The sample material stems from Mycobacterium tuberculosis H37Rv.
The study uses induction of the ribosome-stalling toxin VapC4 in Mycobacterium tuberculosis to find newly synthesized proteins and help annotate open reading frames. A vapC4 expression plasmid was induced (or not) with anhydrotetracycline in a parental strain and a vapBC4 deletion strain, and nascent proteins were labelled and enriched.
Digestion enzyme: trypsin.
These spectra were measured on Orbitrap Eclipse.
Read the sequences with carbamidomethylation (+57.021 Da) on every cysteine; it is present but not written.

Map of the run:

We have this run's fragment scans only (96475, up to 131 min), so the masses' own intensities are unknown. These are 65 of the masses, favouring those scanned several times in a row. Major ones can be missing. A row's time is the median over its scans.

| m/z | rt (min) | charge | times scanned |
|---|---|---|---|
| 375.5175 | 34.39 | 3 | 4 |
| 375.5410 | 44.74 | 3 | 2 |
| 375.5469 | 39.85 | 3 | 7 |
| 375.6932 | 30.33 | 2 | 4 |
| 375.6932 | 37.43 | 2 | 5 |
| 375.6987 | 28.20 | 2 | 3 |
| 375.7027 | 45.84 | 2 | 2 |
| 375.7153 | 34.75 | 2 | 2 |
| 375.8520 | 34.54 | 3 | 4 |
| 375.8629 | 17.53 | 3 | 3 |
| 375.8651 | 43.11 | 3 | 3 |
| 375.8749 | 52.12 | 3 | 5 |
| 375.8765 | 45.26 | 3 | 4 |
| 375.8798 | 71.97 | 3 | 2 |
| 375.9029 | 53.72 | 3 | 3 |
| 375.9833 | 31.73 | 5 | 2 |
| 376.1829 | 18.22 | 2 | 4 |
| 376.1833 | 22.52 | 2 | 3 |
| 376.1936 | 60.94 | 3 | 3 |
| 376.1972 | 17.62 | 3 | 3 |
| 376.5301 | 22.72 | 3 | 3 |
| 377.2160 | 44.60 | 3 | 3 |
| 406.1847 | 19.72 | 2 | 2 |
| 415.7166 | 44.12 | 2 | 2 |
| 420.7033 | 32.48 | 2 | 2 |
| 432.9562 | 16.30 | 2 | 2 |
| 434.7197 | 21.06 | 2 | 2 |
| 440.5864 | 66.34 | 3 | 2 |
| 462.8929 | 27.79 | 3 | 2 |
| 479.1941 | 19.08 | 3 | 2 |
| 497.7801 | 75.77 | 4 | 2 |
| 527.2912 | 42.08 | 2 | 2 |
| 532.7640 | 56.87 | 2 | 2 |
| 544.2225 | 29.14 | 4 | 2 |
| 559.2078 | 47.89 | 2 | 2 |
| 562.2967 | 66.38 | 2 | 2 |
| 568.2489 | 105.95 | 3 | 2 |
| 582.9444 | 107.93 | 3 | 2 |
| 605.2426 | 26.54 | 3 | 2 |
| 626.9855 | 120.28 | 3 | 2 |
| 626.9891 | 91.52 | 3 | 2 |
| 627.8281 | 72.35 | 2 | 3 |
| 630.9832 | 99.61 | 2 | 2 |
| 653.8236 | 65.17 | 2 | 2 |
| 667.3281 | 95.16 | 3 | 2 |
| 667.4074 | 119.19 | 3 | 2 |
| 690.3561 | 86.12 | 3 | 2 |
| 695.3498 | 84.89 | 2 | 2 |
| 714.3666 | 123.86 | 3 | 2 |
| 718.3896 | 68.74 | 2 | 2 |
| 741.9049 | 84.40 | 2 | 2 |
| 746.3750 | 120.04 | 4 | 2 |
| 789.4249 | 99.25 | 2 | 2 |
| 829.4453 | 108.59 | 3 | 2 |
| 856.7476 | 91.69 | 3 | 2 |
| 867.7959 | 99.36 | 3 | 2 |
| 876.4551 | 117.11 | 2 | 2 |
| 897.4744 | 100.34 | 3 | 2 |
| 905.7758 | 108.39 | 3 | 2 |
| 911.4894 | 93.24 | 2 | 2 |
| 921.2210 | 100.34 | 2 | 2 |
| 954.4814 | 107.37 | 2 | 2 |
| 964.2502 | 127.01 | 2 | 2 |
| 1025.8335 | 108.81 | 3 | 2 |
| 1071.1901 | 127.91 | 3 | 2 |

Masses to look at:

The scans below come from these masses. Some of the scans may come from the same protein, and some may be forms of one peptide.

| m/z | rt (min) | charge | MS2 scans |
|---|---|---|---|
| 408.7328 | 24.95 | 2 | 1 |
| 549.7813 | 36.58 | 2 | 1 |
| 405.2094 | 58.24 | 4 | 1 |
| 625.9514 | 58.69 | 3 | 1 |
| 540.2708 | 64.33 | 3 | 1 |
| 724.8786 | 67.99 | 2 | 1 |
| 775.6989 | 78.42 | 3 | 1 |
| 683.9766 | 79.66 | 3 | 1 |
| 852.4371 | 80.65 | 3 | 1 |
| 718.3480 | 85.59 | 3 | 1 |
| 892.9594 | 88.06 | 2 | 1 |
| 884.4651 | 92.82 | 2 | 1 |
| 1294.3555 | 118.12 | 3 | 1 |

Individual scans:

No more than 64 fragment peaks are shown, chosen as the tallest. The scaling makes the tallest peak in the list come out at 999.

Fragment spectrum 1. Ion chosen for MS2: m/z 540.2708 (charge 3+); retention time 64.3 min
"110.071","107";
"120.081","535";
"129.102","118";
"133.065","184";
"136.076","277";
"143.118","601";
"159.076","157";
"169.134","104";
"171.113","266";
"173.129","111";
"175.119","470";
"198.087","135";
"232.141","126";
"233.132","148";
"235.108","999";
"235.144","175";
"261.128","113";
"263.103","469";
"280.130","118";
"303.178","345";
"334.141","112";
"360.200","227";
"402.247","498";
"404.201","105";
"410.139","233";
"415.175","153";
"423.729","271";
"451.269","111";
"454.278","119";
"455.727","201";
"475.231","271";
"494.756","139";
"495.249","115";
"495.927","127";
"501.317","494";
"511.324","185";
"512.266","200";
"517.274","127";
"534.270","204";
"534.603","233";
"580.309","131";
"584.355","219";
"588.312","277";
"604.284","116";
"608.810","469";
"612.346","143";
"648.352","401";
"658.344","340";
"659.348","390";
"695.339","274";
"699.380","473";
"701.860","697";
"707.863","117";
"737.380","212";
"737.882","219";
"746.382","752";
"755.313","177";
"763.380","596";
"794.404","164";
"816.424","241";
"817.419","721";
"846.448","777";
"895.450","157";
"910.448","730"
Candidate sequences:
1) N[Deamidated]AFRPHTVDELYR (0.90)
Annotated peaks: 175.119 is y(1) +R | 451.269 is y(3) +LY | 580.309 is y(4) +E | 695.339 is y(5) +D | 794.404 is y(6) +V | 895.450 is y(7) +T | 334.141 is b(3) +N[Deamidated]AF | 707.863 is y(11)-H2O²⁺ | 404.201 is b(7)-H2O²⁺ | 159.076 is a(2) | 534.270 is parent-H2O³⁺ | 534.603 is parent-NH3³⁺ | 110.071 is Imm-H | 120.081 is Imm-F | 136.076 is Imm-Y

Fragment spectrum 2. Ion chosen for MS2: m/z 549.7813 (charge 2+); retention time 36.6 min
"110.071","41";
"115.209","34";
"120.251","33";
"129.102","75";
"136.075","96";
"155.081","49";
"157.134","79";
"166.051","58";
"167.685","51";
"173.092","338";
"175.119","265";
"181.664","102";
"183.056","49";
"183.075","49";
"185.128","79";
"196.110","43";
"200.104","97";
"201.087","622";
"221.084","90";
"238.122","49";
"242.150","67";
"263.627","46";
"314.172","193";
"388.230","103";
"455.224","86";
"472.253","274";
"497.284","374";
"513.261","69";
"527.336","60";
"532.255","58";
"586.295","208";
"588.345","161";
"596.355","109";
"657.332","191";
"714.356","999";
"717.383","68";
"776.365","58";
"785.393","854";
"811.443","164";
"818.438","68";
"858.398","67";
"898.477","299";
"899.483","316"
Candidate sequences:
1) AELAGANPAER (0.99)
Annotated peaks: 175.119 is y(1) +R | 472.253 is y(4) +PAE | 586.295 is y(5) +N | 657.332 is y(6) +A | 714.356 is y(7) +G | 785.393 is y(8) +A | 898.477 is y(9) +L | 201.087 is b(2) +AE | 314.172 is b(3) +L | 455.224 is y(4)-NH3 | 183.075 is b(2)-H2O | 173.092 is a(2) | 157.134 is int(LA-CO) | 185.128 is int(LA) | 200.104 is int(AGA) | 242.150 is int(LAG) | 899.483 is y(9) isotope

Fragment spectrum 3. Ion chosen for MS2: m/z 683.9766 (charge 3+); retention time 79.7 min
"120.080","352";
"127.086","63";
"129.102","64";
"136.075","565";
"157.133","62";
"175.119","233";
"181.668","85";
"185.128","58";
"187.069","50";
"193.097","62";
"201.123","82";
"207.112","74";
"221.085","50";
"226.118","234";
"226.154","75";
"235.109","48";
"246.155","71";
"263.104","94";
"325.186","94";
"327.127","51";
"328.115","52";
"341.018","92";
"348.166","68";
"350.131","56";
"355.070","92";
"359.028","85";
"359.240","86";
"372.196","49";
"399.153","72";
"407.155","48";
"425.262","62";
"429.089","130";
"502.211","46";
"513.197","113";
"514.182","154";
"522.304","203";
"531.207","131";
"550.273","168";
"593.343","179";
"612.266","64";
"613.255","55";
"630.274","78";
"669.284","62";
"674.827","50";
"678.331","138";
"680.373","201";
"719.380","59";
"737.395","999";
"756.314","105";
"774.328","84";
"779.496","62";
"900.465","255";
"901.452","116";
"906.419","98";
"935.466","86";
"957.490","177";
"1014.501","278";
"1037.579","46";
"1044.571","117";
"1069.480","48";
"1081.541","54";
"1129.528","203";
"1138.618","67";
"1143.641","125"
Candidate sequences:
1) QTDADVGSFDGGYGSAYLAR (0.99)
Annotated peaks: 175.119 is y(1) +R | 246.155 is y(2) +A | 359.240 is y(3) +L | 522.304 is y(4) +Y | 593.343 is y(5) +A | 680.373 is y(6) +S | 737.395 is y(7) +G | 900.465 is y(8) +Y | 1014.501 is y(10) +GG | 1129.528 is y(11) +D | 531.207 is b(5) | 630.274 is b(6) +V | 774.328 is b(8) +GS | 719.380 is y(7)-H2O | 327.127 is b(3)-H2O | 328.115 is b(3)-NH3 | 399.153 is b(4)-NH3 | 513.197 is b(5)-H2O | 514.182 is b(5)-NH3 | 612.266 is b(6)-H2O | 669.284 is b(7)-H2O | 756.314 is b(8)-H2O | 157.133 is int(LA-CO) | 185.128 is int(LA) | 207.112 is int(SF-CO) | 235.109 is int(SF) | 263.104 is int(FD) | 407.155 is int(GSFD) | 120.080 is Imm-F | 136.075 is Imm-Y

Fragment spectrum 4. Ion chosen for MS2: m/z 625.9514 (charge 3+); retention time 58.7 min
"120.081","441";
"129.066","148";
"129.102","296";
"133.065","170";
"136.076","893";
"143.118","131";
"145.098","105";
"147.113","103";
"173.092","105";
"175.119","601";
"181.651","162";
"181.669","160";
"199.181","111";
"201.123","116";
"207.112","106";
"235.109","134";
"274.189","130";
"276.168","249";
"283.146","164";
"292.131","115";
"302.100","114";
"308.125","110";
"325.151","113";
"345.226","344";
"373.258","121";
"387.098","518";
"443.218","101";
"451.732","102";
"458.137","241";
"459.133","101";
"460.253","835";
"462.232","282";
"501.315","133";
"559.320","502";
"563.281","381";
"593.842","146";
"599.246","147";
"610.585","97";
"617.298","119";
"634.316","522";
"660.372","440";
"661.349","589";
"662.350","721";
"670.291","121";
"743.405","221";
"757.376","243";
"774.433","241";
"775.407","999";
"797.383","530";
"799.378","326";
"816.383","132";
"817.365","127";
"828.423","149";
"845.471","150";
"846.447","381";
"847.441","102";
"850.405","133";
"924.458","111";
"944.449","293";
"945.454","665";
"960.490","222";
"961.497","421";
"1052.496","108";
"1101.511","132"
Candidate sequences:
1) SGYQYASGDTADTVDVAR (0.99)
Annotated peaks: 175.119 is y(1) +R | 345.226 is y(3) +VA | 460.253 is y(4) +D | 559.320 is y(5) +V | 660.372 is y(6) +T | 775.407 is y(7) +D | 846.447 is y(8) +A | 308.125 is b(3) +SGY | 599.246 is b(5) +QY | 670.291 is b(6) +A | 443.218 is y(4)-NH3 | 757.376 is y(7)-H2O | 828.423 is y(8)-H2O | 1101.511 is y(11)-H2O | 136.076 is Imm-Y
Further peaks fit a co-eluting peptide: MKDGQQQIFYATGETR, charge 3, m/z 624.97; its peaks: 276.168 is y(2) | 462.232 is y(4) | 563.281 is y(5) | 634.316 is y(6) | 797.383 is y(7) | 944.449 is y(8)

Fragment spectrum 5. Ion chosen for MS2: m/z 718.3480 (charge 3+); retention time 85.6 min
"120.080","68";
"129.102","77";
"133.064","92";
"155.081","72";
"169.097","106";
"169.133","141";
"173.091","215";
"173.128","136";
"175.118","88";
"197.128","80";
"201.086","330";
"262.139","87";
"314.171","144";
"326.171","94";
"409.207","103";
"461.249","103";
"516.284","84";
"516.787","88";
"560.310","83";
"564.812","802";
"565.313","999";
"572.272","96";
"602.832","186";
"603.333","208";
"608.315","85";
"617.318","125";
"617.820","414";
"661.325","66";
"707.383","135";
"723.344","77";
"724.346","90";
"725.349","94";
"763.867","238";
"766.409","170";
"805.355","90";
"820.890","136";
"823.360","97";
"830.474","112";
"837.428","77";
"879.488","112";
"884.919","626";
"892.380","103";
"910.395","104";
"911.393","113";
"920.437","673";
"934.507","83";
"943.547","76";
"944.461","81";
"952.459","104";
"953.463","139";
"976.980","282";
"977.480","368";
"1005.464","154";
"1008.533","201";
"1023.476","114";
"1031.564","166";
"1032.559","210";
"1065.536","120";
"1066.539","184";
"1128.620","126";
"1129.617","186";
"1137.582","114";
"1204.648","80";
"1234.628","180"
Candidate sequences:
1) AELAGANPAEREPFQYFDK (0.99)
Annotated peaks: 262.139 is y(2) +DK | 409.207 is y(3) +F | 572.272 is y(4) +Y | 763.867 is y(12)²⁺ | 820.890 is y(13)²⁺ +N | 884.919 is y(15)²⁺ +GA | 920.437 is y(16)²⁺ +A | 976.980 is y(17)²⁺ +L | 201.086 is b(2) +AE | 314.171 is b(3) +L | 129.102 is y(1)-H2O | 173.091 is a(2) | 120.080 is Imm-F | 977.480 is y(17)²⁺ isotope
Further peaks fit a co-eluting peptide: SIPHSGEDSIPPNLFVSAQR, charge 3, m/z 717.70; its peaks: 175.118 is y(1) | 461.249 is y(4) | 707.383 is y(6) | 823.360 is b(8) | 910.395 is b(9) | 934.507 is y(8) | 1023.476 is b(10) | 1031.564 is y(9) | 1128.620 is y(10)

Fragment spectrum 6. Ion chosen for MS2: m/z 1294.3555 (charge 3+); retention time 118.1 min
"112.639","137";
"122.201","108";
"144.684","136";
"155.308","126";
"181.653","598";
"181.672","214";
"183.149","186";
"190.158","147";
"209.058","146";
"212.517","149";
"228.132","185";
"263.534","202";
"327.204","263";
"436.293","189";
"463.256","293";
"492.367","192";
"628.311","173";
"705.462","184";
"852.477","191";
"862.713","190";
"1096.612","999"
Candidate sequences:
1) VQVLPDLSIPGYPNVFVVGDM[Oxidation]AAVEGVPGVAQGAIQGAK with an M+2 precursor (0.55)
Annotated peaks: 1096.612 is y(12) | 228.132 is b(2) +VQ | 327.204 is b(3) +V | 852.477 is b(8) | 463.256 is y(10)-NH3²⁺ | 628.311 is int(PGYPNV)

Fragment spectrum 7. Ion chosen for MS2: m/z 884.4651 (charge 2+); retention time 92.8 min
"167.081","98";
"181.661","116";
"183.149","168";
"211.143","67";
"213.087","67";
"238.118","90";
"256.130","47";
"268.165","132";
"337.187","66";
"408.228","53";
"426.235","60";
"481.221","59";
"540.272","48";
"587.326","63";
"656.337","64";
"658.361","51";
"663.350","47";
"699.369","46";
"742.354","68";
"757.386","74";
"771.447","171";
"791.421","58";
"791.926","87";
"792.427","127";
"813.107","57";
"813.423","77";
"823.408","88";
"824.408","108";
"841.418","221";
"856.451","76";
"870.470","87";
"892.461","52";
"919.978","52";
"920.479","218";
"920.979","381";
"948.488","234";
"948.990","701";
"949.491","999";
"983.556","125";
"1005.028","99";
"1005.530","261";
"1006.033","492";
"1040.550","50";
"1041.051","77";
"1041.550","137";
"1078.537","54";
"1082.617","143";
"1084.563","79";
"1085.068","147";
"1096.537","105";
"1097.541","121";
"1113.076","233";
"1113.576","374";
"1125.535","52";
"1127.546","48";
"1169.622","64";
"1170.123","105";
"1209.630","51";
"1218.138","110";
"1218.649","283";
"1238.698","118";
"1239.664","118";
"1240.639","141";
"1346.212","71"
Candidate sequences:
1) MSPDVGVVLLTGNGPSPK (0.90)
Annotated peaks: 656.337 is y(7) | 757.386 is y(8) +T | 870.470 is y(9) +L | 983.556 is y(10) +L | 1082.617 is y(11) +V | 1238.698 is y(13) +GV | 1169.622 is b(12)

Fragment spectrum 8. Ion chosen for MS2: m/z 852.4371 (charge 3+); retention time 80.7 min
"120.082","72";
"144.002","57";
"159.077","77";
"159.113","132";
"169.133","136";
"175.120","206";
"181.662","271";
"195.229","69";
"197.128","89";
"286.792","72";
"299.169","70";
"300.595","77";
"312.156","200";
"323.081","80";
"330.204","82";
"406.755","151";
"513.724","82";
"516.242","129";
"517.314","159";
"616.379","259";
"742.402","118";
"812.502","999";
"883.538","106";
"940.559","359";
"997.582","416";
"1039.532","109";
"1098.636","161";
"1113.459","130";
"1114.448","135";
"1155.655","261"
Candidate sequences: unassigned

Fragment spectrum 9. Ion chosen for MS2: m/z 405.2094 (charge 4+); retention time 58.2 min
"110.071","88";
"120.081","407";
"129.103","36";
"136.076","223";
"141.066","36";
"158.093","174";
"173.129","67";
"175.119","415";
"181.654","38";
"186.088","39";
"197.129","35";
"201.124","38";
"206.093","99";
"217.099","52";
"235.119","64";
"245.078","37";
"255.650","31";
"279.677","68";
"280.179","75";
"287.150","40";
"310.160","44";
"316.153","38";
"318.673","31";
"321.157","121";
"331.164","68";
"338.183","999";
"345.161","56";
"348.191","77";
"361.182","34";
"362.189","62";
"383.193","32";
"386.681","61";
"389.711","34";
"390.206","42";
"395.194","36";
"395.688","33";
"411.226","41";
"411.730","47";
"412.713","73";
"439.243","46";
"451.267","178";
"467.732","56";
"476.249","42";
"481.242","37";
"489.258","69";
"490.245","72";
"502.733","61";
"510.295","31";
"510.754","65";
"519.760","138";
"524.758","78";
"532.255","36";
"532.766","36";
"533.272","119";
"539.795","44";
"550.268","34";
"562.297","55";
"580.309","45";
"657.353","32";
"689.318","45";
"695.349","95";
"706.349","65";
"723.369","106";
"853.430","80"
Relative to scan 1, the neutral mass is about 0.98 Da lighter. Shared peaks include that scan's y(1), y(3) and y(4).
Candidate sequences:
1) NAFRPHTVDELYR (0.99)
Annotated peaks: 175.119 is y(1) +R | 338.183 is y(2) +Y | 451.267 is y(3) +L | 580.309 is y(4) +E | 186.088 is b(2) +NA | 489.258 is b(4) +FR | 723.369 is b(6) +PH | 362.189 is b(6)²⁺ | 412.713 is b(7)²⁺ +T | 519.760 is b(9)²⁺ +VD | 321.157 is y(2)-NH3 | 562.297 is y(4)-H2O | 706.349 is b(6)-NH3 | 510.754 is b(9)-H2O²⁺ | 158.093 is a(2) | 173.129 is int(TV-CO) | 201.124 is int(TV) | 235.119 is int(PH) | 245.078 is int(DE) | 316.153 is int(TVD) | 110.071 is Imm-H | 120.081 is Imm-F | 136.076 is Imm-Y

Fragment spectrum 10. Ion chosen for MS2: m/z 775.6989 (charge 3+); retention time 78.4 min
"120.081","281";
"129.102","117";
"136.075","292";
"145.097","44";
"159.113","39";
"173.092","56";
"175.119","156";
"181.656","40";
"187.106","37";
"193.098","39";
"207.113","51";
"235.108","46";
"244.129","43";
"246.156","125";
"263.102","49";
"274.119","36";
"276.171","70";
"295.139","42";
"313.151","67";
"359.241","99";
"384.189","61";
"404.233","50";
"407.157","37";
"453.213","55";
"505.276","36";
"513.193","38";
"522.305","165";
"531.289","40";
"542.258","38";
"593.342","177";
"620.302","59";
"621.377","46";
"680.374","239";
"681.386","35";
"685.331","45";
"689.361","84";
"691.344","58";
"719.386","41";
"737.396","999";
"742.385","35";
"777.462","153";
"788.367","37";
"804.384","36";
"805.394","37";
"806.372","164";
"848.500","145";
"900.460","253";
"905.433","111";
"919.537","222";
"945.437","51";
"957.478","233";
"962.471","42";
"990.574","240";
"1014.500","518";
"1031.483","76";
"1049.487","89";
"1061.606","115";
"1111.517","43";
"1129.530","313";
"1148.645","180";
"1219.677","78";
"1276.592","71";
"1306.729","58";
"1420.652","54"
Relative to scan 3, the neutral mass is about 275.17 Da heavier. Shared peaks include scan 3's y(3), y(4), y(5), y(6), y(7), y(8), y(10) and y(11). Shifted by that mass: that scan's b(5) to 806.372 (b(7) here), b(6) to 905.433 (b(8) here), b(8) to 1049.487 (b(10) here).
Candidate sequences:
1) FKQTDADVGSFDGGYGSAYLAR (0.99)
Annotated peaks: 175.119 is y(1) +R | 246.156 is y(2) +A | 359.241 is y(3) +L | 522.305 is y(4) +Y | 593.342 is y(5) +A | 680.374 is y(6) +S | 737.396 is y(7) +G | 900.460 is y(8) +Y | 957.478 is y(9) +G | 1014.500 is y(10) +G | 1129.530 is y(11) +D | 1276.592 is y(12) +F | 1420.652 is y(14) +GS | 276.171 is b(2) +FK | 404.233 is b(3) +Q | 505.276 is b(4) +T | 620.302 is b(5) +D | 691.344 is b(6) +A | 806.372 is b(7) +D | 905.433 is b(8) +V | 962.471 is b(9) +G | 1049.487 is b(10) +S | 719.386 is y(7)-H2O | 1111.517 is y(11)-H2O | 788.367 is b(7)-H2O | 945.437 is b(9)-NH3 | 1031.483 is b(10)-H2O | 207.113 is int(SF-CO) | 235.108 is int(SF) | 244.129 is int(VGS) | 263.102 is int(FD) | 407.157 is int(GSFD) | 120.081 is Imm-F | 136.075 is Imm-Y
Further peaks fit a co-eluting peptide: SVFDHVVCVDDGSTDGTGDIAR, charge 3, m/z 774.68; its peaks: 187.106 is b(2) | 531.289 is y(5) | 685.331 is b(6) | 689.361 is y(7) | 804.384 is y(8)

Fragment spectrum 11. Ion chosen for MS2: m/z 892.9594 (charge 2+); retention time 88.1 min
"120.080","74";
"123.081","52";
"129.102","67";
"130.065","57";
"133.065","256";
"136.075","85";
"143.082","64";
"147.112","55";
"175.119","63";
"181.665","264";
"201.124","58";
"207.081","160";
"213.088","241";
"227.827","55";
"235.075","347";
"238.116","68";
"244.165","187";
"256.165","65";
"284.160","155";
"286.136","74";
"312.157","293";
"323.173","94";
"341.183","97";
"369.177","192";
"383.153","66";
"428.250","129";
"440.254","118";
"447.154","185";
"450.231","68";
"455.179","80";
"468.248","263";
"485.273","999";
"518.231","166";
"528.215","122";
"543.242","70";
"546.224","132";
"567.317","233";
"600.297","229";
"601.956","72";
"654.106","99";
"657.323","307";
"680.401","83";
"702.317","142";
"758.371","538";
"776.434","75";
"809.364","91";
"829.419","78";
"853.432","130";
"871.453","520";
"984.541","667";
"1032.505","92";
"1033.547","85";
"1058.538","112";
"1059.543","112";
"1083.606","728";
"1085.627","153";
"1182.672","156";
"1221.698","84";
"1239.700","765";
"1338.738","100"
Candidate sequences:
1) M[Oxidation]SPDVGVVLLTGN[Deamidated]GPSPK (0.99)
Annotated peaks: 147.112 is y(1) +K | 244.165 is y(2) +P | 428.250 is y(4) +PS | 485.273 is y(5) +G | 600.297 is y(6) +N[Deamidated] | 657.323 is y(7) +G | 758.371 is y(8) +T | 871.453 is y(9) +L | 984.541 is y(10) +L | 1083.606 is y(11) +V | 1182.672 is y(12) +V | 1239.700 is y(13) +G | 235.075 is b(2) +M[Oxidation]S | 447.154 is b(4) +PD | 546.224 is b(5) +V | 702.317 is b(7) +GV | 129.102 is y(1)-H2O | 468.248 is y(5)-NH3 | 853.432 is y(9)-H2O | 1221.698 is y(13)-H2O | 528.215 is b(5)-H2O | 207.081 is a(2) | 518.231 is a(5) | 213.088 is int(PD) | 256.165 is int(VGV) | 312.157 is int(PDV) | 369.177 is int(PDVG) | 567.317 is int(PDVGVV)

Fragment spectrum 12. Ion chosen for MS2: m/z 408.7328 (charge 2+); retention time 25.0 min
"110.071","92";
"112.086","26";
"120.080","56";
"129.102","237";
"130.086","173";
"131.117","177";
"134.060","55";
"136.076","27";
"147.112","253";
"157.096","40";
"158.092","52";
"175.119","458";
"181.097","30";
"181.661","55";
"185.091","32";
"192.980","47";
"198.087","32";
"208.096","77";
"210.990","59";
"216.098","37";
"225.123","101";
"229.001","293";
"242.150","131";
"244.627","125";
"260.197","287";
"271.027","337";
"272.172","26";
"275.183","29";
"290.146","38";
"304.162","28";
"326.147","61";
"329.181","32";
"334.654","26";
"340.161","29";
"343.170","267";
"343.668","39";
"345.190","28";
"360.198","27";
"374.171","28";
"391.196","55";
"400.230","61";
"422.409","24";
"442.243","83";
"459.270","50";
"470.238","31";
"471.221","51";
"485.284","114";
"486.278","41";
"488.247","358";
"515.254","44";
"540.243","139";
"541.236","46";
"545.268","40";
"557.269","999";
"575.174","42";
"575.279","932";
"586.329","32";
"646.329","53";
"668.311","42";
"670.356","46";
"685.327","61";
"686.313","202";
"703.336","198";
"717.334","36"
Candidate sequences:
1) RADVDIK (0.85)
Annotated peaks: 147.112 is y(1) +K | 260.197 is y(2) +I | 343.170 is b(3) +RAD | 442.243 is b(4) +V | 557.269 is b(5) +D | 670.356 is b(6) +I | 129.102 is y(1)-H2O | 130.086 is y(1)-NH3 | 326.147 is b(3)-NH3 | 540.243 is b(5)-NH3 | 112.086 is Imm-R-NH3

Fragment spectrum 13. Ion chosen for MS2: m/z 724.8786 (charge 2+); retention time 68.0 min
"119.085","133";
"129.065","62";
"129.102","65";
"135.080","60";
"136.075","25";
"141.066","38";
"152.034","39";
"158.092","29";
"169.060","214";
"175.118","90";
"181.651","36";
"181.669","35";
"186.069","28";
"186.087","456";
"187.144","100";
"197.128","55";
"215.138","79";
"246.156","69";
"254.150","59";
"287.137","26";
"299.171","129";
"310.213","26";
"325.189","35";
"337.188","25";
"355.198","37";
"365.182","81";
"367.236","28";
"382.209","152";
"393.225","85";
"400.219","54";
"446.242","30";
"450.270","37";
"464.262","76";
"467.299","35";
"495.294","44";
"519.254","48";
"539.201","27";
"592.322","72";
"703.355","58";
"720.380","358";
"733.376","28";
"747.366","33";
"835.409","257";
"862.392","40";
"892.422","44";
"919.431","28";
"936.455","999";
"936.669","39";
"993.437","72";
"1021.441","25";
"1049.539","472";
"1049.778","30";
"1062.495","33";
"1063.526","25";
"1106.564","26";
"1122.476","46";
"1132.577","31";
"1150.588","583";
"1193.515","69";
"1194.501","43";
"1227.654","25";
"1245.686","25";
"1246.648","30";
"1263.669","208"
Candidate sequences:
1) GQLTITDQQAFAR (0.99)
Annotated peaks: 175.118 is y(1) +R | 246.156 is y(2) +A | 393.225 is y(3) +F | 464.262 is y(4) +A | 592.322 is y(5) +Q | 720.380 is y(6) +Q | 835.409 is y(7) +D | 936.455 is y(8) +T | 1049.539 is y(9) +I | 1150.588 is y(10) +T | 1263.669 is y(11) +L | 186.087 is b(2) +GQ | 299.171 is b(3) +L | 400.219 is b(4) +T | 703.355 is y(6)-NH3 | 919.431 is y(8)-NH3 | 1132.577 is y(10)-H2O | 1246.648 is y(11)-NH3 | 169.060 is b(2)-NH3 | 382.209 is b(4)-H2O | 495.294 is b(5)-H2O | 158.092 is a(2) | 187.144 is int(LT-CO) | 197.128 is int(LT-H2O) | 215.138 is int(LT)
Further peaks fit a co-eluting peptide: AAIAEMDLDSAEGR, charge 2, m/z 724.84; its peaks: 519.254 is y(5) | 747.366 is y(7) | 862.392 is y(8) | 993.437 is y(9) | 1122.476 is y(10) | 1193.515 is y(11)

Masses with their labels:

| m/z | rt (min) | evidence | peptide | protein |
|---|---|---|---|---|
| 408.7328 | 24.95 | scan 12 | RADVDIK | ndh |
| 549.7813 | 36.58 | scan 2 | AELAGANPAER | ndh |
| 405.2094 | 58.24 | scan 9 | NAFRPHTVDELYR | menB |
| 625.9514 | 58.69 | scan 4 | SGYQYASGDTADTVDVAR | menB |
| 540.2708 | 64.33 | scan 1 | N[Deamidated]AFRPHTVDELYR | menB |
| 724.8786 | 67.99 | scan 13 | GQLTITDQQAFAR | ndh |
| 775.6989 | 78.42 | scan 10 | FKQTDADVGSFDGGYGSAYLAR | menB |
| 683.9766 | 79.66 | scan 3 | QTDADVGSFDGGYGSAYLAR | menB |
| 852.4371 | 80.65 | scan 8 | unknown | - |
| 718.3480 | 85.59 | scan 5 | AELAGANPAEREPFQYFDK | ndh |
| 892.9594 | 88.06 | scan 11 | M[Oxidation]SPDVGVVLLTGN[Deamidated]GPSPK | menB |
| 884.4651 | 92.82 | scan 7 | MSPDVGVVLLTGNGPSPK | menB |
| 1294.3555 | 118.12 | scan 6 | VQVLPDLSIPGYPNVFVVGDM[Oxidation]AAVEGVPGVAQGAIQGAK with an M+2 precursor (uncertain) | ndh, if the peptide is right |

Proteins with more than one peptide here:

- Scans 1, 3, 4, 7, 9, 10 and 11: 5 peptides of 1,4-dihydroxy-2-naphthoyl-CoA synthase (menB, P9WNP5). These scans cover residues 59-71, 78-95, 113-130 and 181-202 of its 314 residues.
- Scans 2, 5, 12 and 13: 4 peptides of Type II NADH:quinone oxidoreductase Ndh (ndh, P95160). These scans cover residues 35-41, 349-367 and 427-439 of its 463 residues. Scan 6 may belong here too.